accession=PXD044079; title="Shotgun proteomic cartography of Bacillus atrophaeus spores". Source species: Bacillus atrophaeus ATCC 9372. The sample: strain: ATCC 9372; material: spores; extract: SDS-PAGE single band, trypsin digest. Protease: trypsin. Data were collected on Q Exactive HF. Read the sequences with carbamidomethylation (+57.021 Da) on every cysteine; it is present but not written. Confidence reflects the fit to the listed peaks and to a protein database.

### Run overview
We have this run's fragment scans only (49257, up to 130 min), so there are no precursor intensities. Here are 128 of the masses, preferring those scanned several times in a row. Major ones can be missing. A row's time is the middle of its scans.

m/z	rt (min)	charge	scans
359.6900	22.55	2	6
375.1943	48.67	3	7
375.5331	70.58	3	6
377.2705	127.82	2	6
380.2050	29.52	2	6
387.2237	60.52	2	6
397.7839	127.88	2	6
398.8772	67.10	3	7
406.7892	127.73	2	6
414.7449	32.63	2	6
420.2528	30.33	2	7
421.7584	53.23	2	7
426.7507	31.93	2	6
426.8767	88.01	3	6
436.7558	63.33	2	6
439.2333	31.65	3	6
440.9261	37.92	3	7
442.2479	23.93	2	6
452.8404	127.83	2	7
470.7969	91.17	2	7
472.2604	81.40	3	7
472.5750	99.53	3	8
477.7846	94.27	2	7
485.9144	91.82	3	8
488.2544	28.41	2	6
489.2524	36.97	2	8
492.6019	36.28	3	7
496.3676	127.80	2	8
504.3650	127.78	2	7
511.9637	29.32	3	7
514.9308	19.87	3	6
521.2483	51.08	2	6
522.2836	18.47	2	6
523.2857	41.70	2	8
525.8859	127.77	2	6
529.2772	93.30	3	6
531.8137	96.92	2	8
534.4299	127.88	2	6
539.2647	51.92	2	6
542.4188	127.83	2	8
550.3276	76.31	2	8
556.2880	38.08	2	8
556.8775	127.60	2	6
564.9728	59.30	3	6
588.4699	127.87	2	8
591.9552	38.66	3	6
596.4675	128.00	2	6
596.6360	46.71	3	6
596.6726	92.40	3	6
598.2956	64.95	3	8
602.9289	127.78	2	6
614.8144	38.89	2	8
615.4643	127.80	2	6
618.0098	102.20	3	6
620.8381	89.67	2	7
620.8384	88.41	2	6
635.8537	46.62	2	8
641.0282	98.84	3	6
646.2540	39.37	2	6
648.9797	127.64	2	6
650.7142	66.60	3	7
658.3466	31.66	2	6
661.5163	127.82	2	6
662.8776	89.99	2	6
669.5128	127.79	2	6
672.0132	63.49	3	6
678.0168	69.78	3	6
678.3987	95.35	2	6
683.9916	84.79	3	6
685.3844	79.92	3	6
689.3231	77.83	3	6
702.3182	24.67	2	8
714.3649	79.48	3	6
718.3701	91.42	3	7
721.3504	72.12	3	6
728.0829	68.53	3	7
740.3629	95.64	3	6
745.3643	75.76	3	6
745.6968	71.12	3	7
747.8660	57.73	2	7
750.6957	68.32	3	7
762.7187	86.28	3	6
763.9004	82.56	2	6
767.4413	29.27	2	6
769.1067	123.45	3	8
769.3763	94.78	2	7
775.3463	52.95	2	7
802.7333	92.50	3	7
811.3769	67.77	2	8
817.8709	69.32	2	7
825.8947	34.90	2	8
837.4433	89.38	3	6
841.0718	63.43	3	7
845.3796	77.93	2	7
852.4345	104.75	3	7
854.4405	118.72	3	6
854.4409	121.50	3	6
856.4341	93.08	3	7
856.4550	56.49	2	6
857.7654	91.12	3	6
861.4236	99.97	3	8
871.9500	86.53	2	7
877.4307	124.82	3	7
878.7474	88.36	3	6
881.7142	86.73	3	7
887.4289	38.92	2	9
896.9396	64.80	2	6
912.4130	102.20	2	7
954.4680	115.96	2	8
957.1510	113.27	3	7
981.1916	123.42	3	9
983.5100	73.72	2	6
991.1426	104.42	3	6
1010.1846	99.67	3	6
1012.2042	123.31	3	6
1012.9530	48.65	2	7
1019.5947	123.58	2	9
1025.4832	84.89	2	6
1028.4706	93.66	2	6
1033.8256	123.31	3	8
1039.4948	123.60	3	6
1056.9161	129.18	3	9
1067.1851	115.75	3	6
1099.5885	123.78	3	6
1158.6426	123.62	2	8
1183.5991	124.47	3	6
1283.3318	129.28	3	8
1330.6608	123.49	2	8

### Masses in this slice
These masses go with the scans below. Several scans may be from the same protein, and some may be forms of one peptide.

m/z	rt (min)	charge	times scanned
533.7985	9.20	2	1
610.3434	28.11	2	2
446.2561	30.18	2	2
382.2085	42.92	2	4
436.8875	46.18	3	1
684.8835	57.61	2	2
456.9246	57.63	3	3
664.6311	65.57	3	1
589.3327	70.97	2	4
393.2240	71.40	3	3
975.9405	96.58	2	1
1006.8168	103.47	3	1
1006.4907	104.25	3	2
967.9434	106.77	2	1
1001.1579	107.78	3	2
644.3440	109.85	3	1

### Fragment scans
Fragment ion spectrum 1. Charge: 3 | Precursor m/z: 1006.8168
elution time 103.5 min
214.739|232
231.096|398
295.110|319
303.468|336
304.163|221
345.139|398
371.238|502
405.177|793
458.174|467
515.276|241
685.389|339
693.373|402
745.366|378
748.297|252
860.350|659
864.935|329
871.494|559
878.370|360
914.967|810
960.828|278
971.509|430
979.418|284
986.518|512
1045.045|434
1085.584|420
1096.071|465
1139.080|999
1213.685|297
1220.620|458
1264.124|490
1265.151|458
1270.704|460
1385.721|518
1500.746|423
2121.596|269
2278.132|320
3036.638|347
Annotated peaks: 371.238 (y3); 685.389 (y6); 871.494 (y8); 986.518 (y9); 1085.584 (y10); 1213.685 (y11); 1270.704 (y12); 1385.721 (y13); 693.373 (y13(2+)); 1500.746 (y14); 914.967 (y17(2+)); 971.509 (y18(2+)); 1045.045 (y19(2+)); 1139.080 (y21(2+)); 1220.620 (y22(2+)); 1264.124 (y23(2+)); 231.096 (b2); 345.139 (b3)
Putative IDs:
1) TENM(ox)SYSTFITNLDN(deam)GKVDSVSVQPVR (prob. 99%)
Protein: ATP-dependent zinc metalloprotease FtsH (ftsH, A0ABN3ZFS3)

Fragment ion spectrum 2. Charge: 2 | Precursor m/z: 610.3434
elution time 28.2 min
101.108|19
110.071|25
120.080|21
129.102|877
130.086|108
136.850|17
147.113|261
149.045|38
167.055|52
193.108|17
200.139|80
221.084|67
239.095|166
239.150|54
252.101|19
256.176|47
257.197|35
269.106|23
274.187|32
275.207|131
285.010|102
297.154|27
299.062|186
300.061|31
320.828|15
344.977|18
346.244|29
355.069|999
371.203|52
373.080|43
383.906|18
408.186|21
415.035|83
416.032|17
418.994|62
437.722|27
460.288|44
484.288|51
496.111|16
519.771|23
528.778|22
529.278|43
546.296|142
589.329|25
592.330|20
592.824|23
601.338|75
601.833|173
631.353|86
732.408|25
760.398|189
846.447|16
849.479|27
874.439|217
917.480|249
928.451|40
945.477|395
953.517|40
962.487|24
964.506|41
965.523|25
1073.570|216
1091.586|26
Annotated peaks: 147.113 (y1); 275.207 (y2); 346.244 (y3); 460.288 (y4); 589.329 (y5); 849.479 (y7); 964.506 (y8); 256.176 (b2); 371.203 (b3); 484.288 (b4); 631.353 (b5); 760.398 (b6); 874.439 (b7); 437.722 (b7(2+)); 945.477 (b8); 1073.570 (b9); 129.102 (y1-H2O); 130.086 (y1-NH3); 257.197 (y2-H2O); 239.150 (b2-NH3); 928.451 (b8-NH3); 528.778 (b9-NH3(2+)); 846.447 (a7); 917.480 (a8); 601.338 (p-H2O(2+)); 601.833 (p-NH3(2+)); 101.108 (immonium K); 120.080 (immonium F)
Putative IDs:
1) VRDLFENAKK (prob. 99%)
Protein: ATP-dependent zinc metalloprotease FtsH (ftsH, A0ABN3ZFS3)

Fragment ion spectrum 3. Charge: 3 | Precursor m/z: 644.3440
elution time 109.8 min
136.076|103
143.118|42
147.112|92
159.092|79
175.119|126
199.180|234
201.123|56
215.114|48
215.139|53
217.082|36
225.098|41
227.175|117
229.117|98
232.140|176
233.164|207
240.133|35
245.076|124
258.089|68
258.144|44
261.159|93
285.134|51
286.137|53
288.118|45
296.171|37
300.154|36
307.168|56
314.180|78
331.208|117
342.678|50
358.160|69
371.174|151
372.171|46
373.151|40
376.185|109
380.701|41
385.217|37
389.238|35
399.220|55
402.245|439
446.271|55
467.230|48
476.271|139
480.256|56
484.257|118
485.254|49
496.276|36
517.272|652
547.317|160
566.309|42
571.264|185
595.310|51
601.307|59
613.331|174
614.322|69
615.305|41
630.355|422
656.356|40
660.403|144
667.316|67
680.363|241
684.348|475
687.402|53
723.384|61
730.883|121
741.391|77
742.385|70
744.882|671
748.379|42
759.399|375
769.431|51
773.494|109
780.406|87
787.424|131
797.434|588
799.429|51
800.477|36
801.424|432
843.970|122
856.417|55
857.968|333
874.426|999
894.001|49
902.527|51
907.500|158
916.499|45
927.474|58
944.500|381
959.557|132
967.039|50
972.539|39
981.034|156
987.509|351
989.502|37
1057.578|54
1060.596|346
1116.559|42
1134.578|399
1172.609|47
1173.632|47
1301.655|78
Annotated peaks: 175.119 (y1); 232.140 (y2); 331.208 (y3); 402.245 (y4); 517.272 (y5); 630.355 (y6); 759.399 (y7); 874.426 (y8); 987.509 (y9); 1134.578 (y10); 314.180 (b3); 571.264 (b5); 286.137 (b5(2+)); 684.348 (b6); 342.678 (b6(2+)); 797.434 (b7); 399.220 (b7(2+)); 944.500 (b8); 1057.578 (b9); 1172.609 (b10); 1301.655 (b11); 215.114 (y2-NH3); 385.217 (y4-NH3); 613.331 (y6-NH3); 307.168 (y6-NH3(2+)); 741.391 (y7-H2O); 856.417 (y8-H2O); 485.254 (y9-H2O(2+)); 1116.559 (y10-H2O); 296.171 (b3-H2O); 667.316 (b6-NH3); 780.406 (b7-NH3); 927.474 (b8-NH3); 656.356 (a6); 199.180 (int. LI-CO); 201.123 (int. ID-CO); 217.082 (int. DE-CO); 227.175 (int. LI); 229.117 (int. ID); 233.164 (int. IF-CO); 245.076 (int. DE); 258.089 (int. PC); 261.159 (int. IF); 300.154 (int. IDA); 358.160 (int. IDE); 371.174 (int. PCL); 376.185 (int. FID); 484.257 (int. PCLI)
Putative IDs:
1) KNAPCLIFIDEIDAVGR (prob. 90%)
Protein: ATP-dependent zinc metalloprotease FtsH (ftsH, A0ABN3ZFS3)

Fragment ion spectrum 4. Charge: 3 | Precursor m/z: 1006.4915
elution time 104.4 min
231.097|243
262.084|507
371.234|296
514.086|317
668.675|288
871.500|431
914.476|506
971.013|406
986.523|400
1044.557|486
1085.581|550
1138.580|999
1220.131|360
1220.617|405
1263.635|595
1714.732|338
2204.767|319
Compared with scan 1, this peptide measures about 0.98 Da lighter. Shared peaks include scan 1's b2, y3, y8, y9 and y10. Shifted by that mass, divided by the ion's charge: that scan's y17(2+) to 914.476, y18(2+) to 971.013, y19(2+) to 1044.557, y21(2+) to 1138.580, y22(2+) to 1220.131.
Annotated peaks: 371.234 (y3); 871.500 (y8); 986.523 (y9); 1085.581 (y10); 914.476 (y17(2+)); 971.013 (y18(2+)); 1044.557 (y19(2+)); 1138.580 (y21(2+)); 1220.131 (y22(2+)); 1263.635 (y23(2+)); 231.097 (b2); 262.084 (int. NM(ox))
Putative IDs:
1) TENM(ox)SYSTFITNLDNGKVDSVSVQPVR (prob. 90%)
Protein: ATP-dependent zinc metalloprotease FtsH (ftsH, A0ABN3ZFS3)

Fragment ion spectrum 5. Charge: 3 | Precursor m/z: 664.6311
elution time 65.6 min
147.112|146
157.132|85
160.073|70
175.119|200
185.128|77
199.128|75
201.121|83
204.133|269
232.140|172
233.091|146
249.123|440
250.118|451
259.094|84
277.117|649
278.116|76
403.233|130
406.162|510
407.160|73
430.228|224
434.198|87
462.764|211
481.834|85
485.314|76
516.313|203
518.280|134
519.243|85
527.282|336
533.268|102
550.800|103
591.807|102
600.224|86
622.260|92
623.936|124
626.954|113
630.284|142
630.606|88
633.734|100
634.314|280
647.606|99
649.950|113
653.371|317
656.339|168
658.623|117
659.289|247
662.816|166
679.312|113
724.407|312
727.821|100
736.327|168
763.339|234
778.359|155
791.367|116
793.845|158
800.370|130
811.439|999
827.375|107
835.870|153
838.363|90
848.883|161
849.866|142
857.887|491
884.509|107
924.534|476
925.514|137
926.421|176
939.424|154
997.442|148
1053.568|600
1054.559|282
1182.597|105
Annotated peaks: 147.112 (y1); 204.133 (y2); 430.228 (y4); 736.327 (y12(2+)); 800.370 (y13(2+)); 857.887 (y14(2+)); 939.424 (y15(2+)); 278.116 (b2); 727.821 (y12-NH3(2+)); 791.367 (y13-H2O(2+)); 848.883 (y14-H2O(2+)); 250.118 (a2); 658.623 (p-H2O(3+))
Putative IDs:
1) NYDKDQYFLTHVPEGK with a calcium ion in place of two protons (+37.947 Da) (unlocalised) (prob. 40%)
Protein: ATP-dependent zinc metalloprotease FtsH (ftsH, A0ABN3ZFS3), if the peptide is right

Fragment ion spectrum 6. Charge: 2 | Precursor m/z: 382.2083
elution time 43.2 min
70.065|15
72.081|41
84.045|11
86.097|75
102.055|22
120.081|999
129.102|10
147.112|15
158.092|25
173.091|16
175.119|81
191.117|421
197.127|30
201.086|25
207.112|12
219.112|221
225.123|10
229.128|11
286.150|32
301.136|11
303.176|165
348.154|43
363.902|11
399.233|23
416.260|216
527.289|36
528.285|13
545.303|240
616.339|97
Annotated peaks: 175.119 (y1); 303.176 (y3); 416.260 (y4); 545.303 (y5); 616.339 (y6); 219.112 (b2); 348.154 (b3); 158.092 (y1-NH3); 229.128 (y2-NH3); 286.150 (y3-NH3); 399.233 (y4-NH3); 527.289 (y5-H2O); 191.117 (a2); 173.091 (int. AE-CO); 201.086 (int. AE); 84.045 (immonium E-H2O); 86.097 (immonium L/I); 102.055 (immonium E); 120.081 (immonium F)
Putative IDs:
1) FAELGAR (prob. 99%)
Protein: ATP-dependent zinc metalloprotease FtsH (ftsH, A0ABN3ZFS3)

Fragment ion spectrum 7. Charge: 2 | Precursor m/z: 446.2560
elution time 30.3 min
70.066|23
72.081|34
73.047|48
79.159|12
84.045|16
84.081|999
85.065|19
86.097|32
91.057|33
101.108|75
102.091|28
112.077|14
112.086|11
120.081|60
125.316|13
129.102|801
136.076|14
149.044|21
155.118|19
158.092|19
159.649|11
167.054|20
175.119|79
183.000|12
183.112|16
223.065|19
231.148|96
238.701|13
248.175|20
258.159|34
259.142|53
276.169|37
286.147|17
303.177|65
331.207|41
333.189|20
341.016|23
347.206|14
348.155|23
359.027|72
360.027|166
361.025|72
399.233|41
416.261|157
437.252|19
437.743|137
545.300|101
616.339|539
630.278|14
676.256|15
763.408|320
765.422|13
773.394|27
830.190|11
Against scan 6, the neutral mass is about 128.10 Da heavier. The peaks in common include that scan's y1, y3, y4, y5 and y6. Shifted by that mass: that scan's b2 to 347.206 (b3 here).
Annotated peaks: 175.119 (y1); 303.177 (y3); 416.261 (y4); 545.300 (y5); 616.339 (y6); 763.408 (y7); 276.169 (b2); 347.206 (b3); 158.092 (y1-NH3); 286.147 (y3-NH3); 399.233 (y4-NH3); 258.159 (b2-H2O); 259.142 (b2-NH3); 101.108 (a1); 248.175 (a2); 437.252 (p-H2O(2+)); 437.743 (p-NH3(2+)); 348.155 (int. FAE); 84.045 (immonium E-H2O); 84.081 (immonium K-NH3); 86.097 (immonium L/I); 112.086 (immonium R-NH3); 120.081 (immonium F)
Putative IDs:
1) KFAELGAR (prob. 99%)
Protein: ATP-dependent zinc metalloprotease FtsH (ftsH, A0ABN3ZFS3)

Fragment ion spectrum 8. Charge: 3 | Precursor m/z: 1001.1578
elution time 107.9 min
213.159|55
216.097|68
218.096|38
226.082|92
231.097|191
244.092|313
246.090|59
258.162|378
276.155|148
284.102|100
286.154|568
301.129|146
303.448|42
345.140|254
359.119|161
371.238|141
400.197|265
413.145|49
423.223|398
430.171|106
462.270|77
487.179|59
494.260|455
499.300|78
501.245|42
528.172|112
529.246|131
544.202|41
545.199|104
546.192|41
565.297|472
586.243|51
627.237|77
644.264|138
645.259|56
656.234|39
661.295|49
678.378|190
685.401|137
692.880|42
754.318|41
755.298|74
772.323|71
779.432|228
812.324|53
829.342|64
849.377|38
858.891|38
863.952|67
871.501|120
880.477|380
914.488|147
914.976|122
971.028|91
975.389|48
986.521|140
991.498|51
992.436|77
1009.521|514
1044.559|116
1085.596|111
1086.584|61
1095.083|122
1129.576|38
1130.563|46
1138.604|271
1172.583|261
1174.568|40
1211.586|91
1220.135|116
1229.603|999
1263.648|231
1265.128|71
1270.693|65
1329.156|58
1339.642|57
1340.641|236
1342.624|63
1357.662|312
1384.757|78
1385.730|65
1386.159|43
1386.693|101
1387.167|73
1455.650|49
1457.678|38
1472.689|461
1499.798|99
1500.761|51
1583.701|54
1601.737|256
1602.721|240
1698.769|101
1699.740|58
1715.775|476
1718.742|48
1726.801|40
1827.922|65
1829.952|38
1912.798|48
Compared with scan 4, the neutral mass is about 16.00 Da lighter. Shared peaks include scan 4's y9, y10, y17(2+), y18(2+), y19(2+), y21(2+), y22(2+) and y23(2+).
Annotated peaks: 371.238 (y3); 499.300 (y4); 685.401 (y6); 871.501 (y8); 986.521 (y9); 1085.596 (y10); 1270.693 (y12); 1384.757 (y13); 692.880 (y13(2+)); 1499.798 (y14); 863.952 (y16(2+)); 914.488 (y17(2+)); 971.028 (y18(2+)); 1044.559 (y19(2+)); 1095.083 (y20(2+)); 1138.604 (y21(2+)); 1220.135 (y22(2+)); 1263.648 (y23(2+)); 1329.156 (y24(2+)); 231.097 (b2); 345.140 (b3); 1086.584 (y20-NH3(2+)); 1129.576 (y21-H2O(2+)); 545.199 (b5-H2O); 546.192 (b5-NH3)
Putative IDs:
1) TENMSYSTFITNLDNGKVDSVSVQPVR (prob. 99%)
Protein: ATP-dependent zinc metalloprotease FtsH (ftsH, A0ABN3ZFS3)
Likely interfering peptide: VWNEDQGYETTLAAFEK/2 at m/z 1000.97, with 276.155 (y2); 286.154 (b2); 400.197 (b3); 423.223 (y3); 494.260 (y4); 565.297 (y5); 644.264 (b5); 772.323 (b6); 779.432 (y7); 880.477 (y8); 1009.521 (y9); 1172.583 (y10); 1229.603 (y11); 1357.662 (y12); 1472.689 (y13); 1601.737 (y14); 1715.775 (y15)

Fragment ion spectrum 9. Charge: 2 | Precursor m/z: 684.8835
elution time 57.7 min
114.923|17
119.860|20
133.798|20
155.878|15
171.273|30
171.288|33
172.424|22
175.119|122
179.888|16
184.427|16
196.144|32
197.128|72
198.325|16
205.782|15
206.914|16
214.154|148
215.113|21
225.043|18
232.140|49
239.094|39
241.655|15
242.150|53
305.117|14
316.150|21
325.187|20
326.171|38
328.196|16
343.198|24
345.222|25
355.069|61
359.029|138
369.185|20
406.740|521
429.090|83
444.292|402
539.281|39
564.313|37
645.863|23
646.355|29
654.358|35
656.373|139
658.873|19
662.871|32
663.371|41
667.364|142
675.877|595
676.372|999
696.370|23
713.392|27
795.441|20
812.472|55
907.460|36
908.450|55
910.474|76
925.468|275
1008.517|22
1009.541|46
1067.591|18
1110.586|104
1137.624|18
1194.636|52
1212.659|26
Annotated peaks: 175.119 (y1); 232.140 (y2); 345.222 (y3); 444.292 (y4); 656.373 (y6); 812.472 (y7); 406.740 (y7(2+)); 564.313 (y10(2+)); 242.150 (b2); 343.198 (b3); 713.392 (b6); 925.468 (b8); 1137.624 (b10); 1194.636 (b11); 215.113 (y2-NH3); 328.196 (y3-NH3); 795.441 (y7-NH3); 910.474 (y8-NH3); 1009.541 (y9-NH3); 1110.586 (y10-NH3); 325.187 (b3-H2O); 326.171 (b3-NH3); 539.281 (b5-H2O); 696.370 (b6-NH3); 907.460 (b8-H2O); 908.450 (b8-NH3); 214.154 (a2); 675.877 (p-H2O(2+)); 676.372 (p-NH3(2+)); 316.150 (int. TVD); 369.185 (int. DRP)
Putative IDs:
1) QITVDRPDVIGR (prob. 99%)
Protein: ATP-dependent zinc metalloprotease FtsH (ftsH, A0ABN3ZFS3)

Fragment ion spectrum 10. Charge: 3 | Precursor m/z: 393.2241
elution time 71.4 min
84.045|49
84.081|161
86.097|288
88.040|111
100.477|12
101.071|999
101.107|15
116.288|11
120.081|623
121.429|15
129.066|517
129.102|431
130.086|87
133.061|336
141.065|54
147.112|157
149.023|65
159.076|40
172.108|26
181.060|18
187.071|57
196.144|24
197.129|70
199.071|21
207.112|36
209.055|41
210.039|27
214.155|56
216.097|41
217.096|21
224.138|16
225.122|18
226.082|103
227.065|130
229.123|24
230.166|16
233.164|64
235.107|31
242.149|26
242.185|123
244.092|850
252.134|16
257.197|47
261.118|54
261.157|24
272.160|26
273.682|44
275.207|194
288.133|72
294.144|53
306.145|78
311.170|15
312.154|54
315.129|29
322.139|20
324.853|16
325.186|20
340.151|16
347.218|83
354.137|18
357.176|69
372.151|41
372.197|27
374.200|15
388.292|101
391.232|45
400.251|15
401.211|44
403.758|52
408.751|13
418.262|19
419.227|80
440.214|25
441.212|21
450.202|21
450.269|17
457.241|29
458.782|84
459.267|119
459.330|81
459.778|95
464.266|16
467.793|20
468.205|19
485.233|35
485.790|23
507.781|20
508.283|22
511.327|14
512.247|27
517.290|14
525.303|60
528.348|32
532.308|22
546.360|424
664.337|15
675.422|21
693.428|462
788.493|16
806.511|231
Annotated peaks: 147.112 (y1); 275.207 (y2); 388.292 (y3); 459.330 (y4); 230.166 (y4(2+)); 546.360 (y5); 273.682 (y5(2+)); 693.428 (y6); 347.218 (y6(2+)); 806.511 (y7); 403.758 (y7(2+)); 467.793 (y8(2+)); 525.303 (y9(2+)); 129.066 (b2); 244.092 (b3); 372.151 (b4); 485.233 (b5); 129.102 (y1-H2O); 130.086 (y1-NH3); 257.197 (y2-H2O); 528.348 (y5-H2O); 675.422 (y6-H2O); 788.493 (y7-H2O); 458.782 (y8-H2O(2+)); 226.082 (b3-H2O); 354.137 (b4-H2O); 468.205 (b5-NH3); 101.071 (a2); 216.097 (a3); 457.241 (a5); 141.065 (int. SA-H2O); 159.076 (int. SA); 187.071 (int. AD); 207.112 (int. FS-CO); 214.155 (int. QI-CO); 217.096 (int. FS-H2O); 233.164 (int. IF-CO); 235.107 (int. FS); 242.149 (int. QI); 242.185 (int. LK); 261.157 (int. IF); 272.160 (int. SAL); 288.133 (int. FSA-H2O); 306.145 (int. FSA); 315.129 (int. ADQ); 357.176 (int. DQI); 419.227 (int. IFSA); 84.045 (immonium Q-NH3); 84.081 (immonium K-NH3); 86.097 (immonium L/I); 88.040 (immonium D); 101.107 (immonium K); 120.081 (immonium F)
Putative IDs:
1) GADQIFSALKK (prob. 99%)
Protein: ATP-dependent zinc metalloprotease FtsH (ftsH, A0ABN3ZFS3)

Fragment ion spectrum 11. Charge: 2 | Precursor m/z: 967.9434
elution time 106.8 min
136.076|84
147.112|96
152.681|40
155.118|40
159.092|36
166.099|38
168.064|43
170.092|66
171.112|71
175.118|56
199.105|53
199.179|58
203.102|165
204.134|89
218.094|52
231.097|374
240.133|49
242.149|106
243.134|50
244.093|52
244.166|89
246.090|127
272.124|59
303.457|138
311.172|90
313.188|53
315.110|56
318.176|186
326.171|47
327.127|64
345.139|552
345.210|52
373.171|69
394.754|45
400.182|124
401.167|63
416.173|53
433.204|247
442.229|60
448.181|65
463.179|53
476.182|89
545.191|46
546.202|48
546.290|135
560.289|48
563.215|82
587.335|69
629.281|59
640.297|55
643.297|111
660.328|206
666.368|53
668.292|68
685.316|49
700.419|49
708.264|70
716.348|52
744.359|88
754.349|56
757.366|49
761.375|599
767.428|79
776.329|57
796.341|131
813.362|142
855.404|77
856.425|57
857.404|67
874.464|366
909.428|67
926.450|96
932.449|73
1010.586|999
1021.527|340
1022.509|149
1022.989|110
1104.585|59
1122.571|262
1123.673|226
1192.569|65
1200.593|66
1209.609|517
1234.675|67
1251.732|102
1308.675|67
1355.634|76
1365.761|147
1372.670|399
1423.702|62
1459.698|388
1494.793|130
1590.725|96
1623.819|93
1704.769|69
Against scan 8, the neutral mass is about 1066.58 Da lighter. Shared peaks include that scan's b2 and b3. Shifted by that mass: scan 8's y13 to 318.176 (y3 here).
Annotated peaks: 147.112 (y1); 204.134 (y2); 318.176 (y3); 433.204 (y4); 546.290 (y5); 660.328 (y6); 761.375 (y7); 874.464 (y8); 1021.527 (y9); 1122.571 (y10); 1209.609 (y11); 1372.670 (y12); 1459.698 (y13); 1590.725 (y14); 1704.769 (y15); 231.097 (b2); 345.139 (b3); 476.182 (b4); 563.215 (b5); 416.173 (y4-NH3); 643.297 (y6-NH3); 744.359 (y7-NH3); 1192.569 (y11-NH3); 1355.634 (y12-NH3); 327.127 (b3-H2O); 708.264 (b6-H2O); 203.102 (a2); 448.181 (a4); 218.094 (int. NM-CO); 244.093 (int. EN); 246.090 (int. NM); 400.182 (int. LDNG); 136.076 (immonium Y)
Putative IDs:
1) TENMSYSTFITNLDNGK (prob. 99%)
Protein: ATP-dependent zinc metalloprotease FtsH (ftsH, A0ABN3ZFS3)
Likely interfering peptide: AGLAEENQIPNVILETPK/2 at m/z 968.53, with 242.149 (b3); 244.166 (y2); 313.188 (b4); 345.210 (y3); 442.229 (b5); 587.335 (y5); 685.316 (b7); 700.419 (y6); 926.450 (b9); 1010.586 (y9); 1123.673 (y10); 1251.732 (y11); 1365.761 (y12)

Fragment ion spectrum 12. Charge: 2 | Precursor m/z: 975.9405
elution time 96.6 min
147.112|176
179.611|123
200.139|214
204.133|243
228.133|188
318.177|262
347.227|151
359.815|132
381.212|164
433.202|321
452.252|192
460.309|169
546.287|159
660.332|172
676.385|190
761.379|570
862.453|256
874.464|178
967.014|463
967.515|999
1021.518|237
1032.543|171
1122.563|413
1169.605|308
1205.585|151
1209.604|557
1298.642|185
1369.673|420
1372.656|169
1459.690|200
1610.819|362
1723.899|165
Relative to scan 11, this peptide measures about 15.99 Da heavier. The peaks in common include scan 11's y6, y7, y8, y9, y10, y11, y12 and y13.
Annotated peaks: 147.112 (y1); 204.133 (y2); 318.177 (y3); 433.202 (y4); 546.287 (y5); 660.332 (y6); 761.379 (y7); 874.464 (y8); 1021.518 (y9); 1122.563 (y10); 1209.604 (y11); 1372.656 (y12); 1459.690 (y13)
Putative IDs:
1) TENM(ox)SYSTFITNLDNGK (prob. 99%)
Protein: ATP-dependent zinc metalloprotease FtsH (ftsH, A0ABN3ZFS3)
Likely interfering peptide: QVIGAIAEHQLDSELSLK/2 at m/z 976.03, with 228.133 (b2); 347.227 (y3); 460.309 (y4); 676.385 (y6); 1169.605 (y10)

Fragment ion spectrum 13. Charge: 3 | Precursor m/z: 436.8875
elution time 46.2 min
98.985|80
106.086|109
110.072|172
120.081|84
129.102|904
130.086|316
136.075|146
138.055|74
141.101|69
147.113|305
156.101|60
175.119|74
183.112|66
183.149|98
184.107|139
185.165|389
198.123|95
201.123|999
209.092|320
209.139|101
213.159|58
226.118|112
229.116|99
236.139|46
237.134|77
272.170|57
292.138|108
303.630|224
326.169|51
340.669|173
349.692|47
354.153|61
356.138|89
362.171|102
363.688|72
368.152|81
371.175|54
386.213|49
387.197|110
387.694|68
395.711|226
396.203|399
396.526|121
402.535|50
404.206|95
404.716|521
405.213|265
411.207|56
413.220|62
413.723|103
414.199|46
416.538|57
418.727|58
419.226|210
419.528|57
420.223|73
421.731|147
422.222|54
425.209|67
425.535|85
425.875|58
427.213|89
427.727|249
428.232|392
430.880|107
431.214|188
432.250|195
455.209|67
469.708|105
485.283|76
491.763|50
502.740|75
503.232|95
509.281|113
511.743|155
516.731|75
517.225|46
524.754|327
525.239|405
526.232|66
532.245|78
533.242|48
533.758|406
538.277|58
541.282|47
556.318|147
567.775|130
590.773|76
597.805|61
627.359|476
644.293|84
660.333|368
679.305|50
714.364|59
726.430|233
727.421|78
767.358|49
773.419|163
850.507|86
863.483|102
Annotated peaks: 147.113 (y1); 371.175 (y6(2+)); 533.758 (y9(2+)); 597.805 (y10(2+)); 368.152 (b6(2+)); 129.102 (y1-H2O); 130.086 (y1-NH3); 362.171 (y6-H2O(2+)); 524.754 (y9-H2O(2+)); 226.118 (b2-NH3); 430.880 (p-H2O(3+)); 431.214 (p-NH3(3+))
Putative IDs:
1) NKPLDETVNLK plus a calcium ion in place of two protons (+37.947 Da), site not determined (prob. 75%)
Protein: ATP-dependent zinc metalloprotease FtsH (ftsH, A0ABN3ZFS3), if the peptide is right

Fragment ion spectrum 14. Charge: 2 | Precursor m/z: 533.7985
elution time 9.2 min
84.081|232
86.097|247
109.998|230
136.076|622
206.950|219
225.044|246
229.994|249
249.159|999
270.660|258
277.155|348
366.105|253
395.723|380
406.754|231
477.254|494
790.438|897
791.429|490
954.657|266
Annotated peaks: 790.438 (y6); 395.723 (y6(2+)); 477.254 (y7(2+)); 277.155 (b2); 249.159 (a2); 84.081 (immonium K-NH3); 86.097 (immonium L/I); 136.076 (immonium Y)
Putative IDs:
1) LYTEEKKR (prob. 45%)
Protein: ATP-dependent zinc metalloprotease FtsH (ftsH, A0ABN3ZFS3), if the peptide is right

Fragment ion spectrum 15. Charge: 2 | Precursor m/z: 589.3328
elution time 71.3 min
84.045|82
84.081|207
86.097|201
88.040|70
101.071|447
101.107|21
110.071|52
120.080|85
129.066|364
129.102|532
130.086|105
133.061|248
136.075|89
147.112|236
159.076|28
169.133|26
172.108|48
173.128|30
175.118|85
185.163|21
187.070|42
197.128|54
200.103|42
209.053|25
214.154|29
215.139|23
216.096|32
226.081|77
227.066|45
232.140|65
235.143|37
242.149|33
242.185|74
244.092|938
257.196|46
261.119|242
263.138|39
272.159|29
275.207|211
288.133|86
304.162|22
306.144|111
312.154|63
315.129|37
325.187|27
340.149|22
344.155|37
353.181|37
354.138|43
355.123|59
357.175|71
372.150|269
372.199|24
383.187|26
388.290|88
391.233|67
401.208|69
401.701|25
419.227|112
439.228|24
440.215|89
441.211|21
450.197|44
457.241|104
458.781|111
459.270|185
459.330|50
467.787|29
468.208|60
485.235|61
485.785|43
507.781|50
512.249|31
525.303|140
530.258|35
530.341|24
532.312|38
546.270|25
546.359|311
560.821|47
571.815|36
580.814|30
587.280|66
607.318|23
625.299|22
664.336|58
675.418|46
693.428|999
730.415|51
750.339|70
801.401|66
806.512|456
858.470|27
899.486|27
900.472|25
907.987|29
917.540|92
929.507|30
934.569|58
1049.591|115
The same neutral mass as scan 10, at another charge and at about the same time. Shared peaks include scan 10's y2, y3, y4, y5, y6, y7, y8(2+) and y9(2+).
Annotated peaks: 147.112 (y1); 275.207 (y2); 388.290 (y3); 459.330 (y4); 546.359 (y5); 693.428 (y6); 806.512 (y7); 934.569 (y8); 467.787 (y8(2+)); 1049.591 (y9); 525.303 (y9(2+)); 560.821 (y10(2+)); 129.066 (b2); 244.092 (b3); 372.150 (b4); 485.235 (b5); 129.102 (y1-H2O); 130.086 (y1-NH3); 257.196 (y2-H2O); 675.418 (y6-H2O); 917.540 (y8-NH3); 458.781 (y8-H2O(2+)); 459.270 (y8-NH3(2+)); 226.081 (b3-H2O); 354.138 (b4-H2O); 355.123 (b4-NH3); 468.208 (b5-NH3); 101.071 (a2); 216.096 (a3); 344.155 (a4); 457.241 (a5); 580.814 (p-NH3(2+)); 159.076 (int. SA); 187.070 (int. AD); 214.154 (int. QI-CO); 242.149 (int. QI); 242.185 (int. LK); 272.159 (int. SAL); 288.133 (int. FSA-H2O); 306.144 (int. FSA); 315.129 (int. ADQ); 357.175 (int. DQI); 419.227 (int. IFSA); 84.045 (immonium Q-NH3); 84.081 (immonium K-NH3); 86.097 (immonium L/I); 88.040 (immonium D); 101.107 (immonium K); 120.080 (immonium F)
Putative IDs:
1) GADQIFSALKK (prob. 99%)
Protein: ATP-dependent zinc metalloprotease FtsH (ftsH, A0ABN3ZFS3)

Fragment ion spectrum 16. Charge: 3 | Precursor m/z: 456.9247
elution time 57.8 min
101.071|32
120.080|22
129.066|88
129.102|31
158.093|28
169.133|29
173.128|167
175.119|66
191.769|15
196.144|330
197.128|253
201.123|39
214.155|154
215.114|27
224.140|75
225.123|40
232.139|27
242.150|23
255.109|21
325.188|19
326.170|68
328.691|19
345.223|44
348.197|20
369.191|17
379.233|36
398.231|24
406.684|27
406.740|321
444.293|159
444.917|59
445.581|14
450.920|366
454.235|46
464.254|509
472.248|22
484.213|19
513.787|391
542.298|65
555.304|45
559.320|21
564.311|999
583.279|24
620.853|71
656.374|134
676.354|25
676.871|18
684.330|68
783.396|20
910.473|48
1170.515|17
The same neutral mass as scan 9, at another charge and at about the same time. The peaks in common include that scan's b2, y1, y2, y3, y4, y6, y7(2+) and y10(2+).
Annotated peaks: 175.119 (y1); 232.139 (y2); 345.223 (y3); 444.293 (y4); 559.320 (y5); 656.374 (y6); 328.691 (y6(2+)); 406.740 (y7(2+)); 464.254 (y8(2+)); 513.787 (y9(2+)); 564.311 (y10(2+)); 620.853 (y11(2+)); 242.150 (b2); 158.093 (y1-NH3); 215.114 (y2-NH3); 542.298 (y5-NH3); 398.231 (y7-NH3(2+)); 910.473 (y8-NH3); 555.304 (y10-H2O(2+)); 224.140 (b2-H2O); 225.123 (b2-NH3); 325.188 (b3-H2O); 326.170 (b3-NH3); 348.197 (b6-H2O(2+)); 454.235 (b8-H2O(2+)); 101.071 (a1); 214.155 (a2); 450.920 (p-H2O(3+)); 173.128 (int. TV-CO); 201.123 (int. TV); 369.191 (int. DRP); 472.248 (int. TVDR); 484.213 (int. DRPD)
Putative IDs:
1) QITVDRPDVIGR (prob. 99%)
Protein: ATP-dependent zinc metalloprotease FtsH (ftsH, A0ABN3ZFS3)

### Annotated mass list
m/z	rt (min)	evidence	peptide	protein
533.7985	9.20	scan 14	LYTEEKKR (only a guess)	ftsH, if the peptide is right
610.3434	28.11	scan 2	VRDLFENAKK	ftsH
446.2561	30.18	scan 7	KFAELGAR	ftsH
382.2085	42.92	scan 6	FAELGAR	ftsH
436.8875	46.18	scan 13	NKPLDETVNLK + a calcium ion in place of two protons (+37.947 Da) (site open) (uncertain)	ftsH, if the peptide is right
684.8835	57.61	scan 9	QITVDRPDVIGR	ftsH
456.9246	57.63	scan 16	QITVDRPDVIGR	ftsH
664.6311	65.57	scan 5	NYDKDQYFLTHVPEGK plus a calcium ion in place of two protons (+37.947 Da), site not determined (only a guess)	ftsH, if the peptide is right
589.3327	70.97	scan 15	GADQIFSALKK	ftsH
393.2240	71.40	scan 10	GADQIFSALKK	ftsH
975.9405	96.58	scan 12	TENM(ox)SYSTFITNLDNGK	ftsH
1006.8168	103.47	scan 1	TENM(ox)SYSTFITNLDN(deam)GKVDSVSVQPVR	ftsH
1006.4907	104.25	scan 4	TENM(ox)SYSTFITNLDNGKVDSVSVQPVR	ftsH
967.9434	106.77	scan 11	TENMSYSTFITNLDNGK	ftsH
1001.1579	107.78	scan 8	TENMSYSTFITNLDNGKVDSVSVQPVR	ftsH
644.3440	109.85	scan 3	KNAPCLIFIDEIDAVGR	ftsH

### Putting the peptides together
- Scans 1, 2, 3, 4, 6, 7, 8, 9, 10, 11, 12, 15 and 16: 8 peptides of ATP-dependent zinc metalloprotease FtsH (ftsH, A0ABN3ZFS3). These scans cover residues 32-58, 85-95, 185-192, 242-267 and 325-336 of its 639 residues. Scans 5, 13 and 14 may belong here too.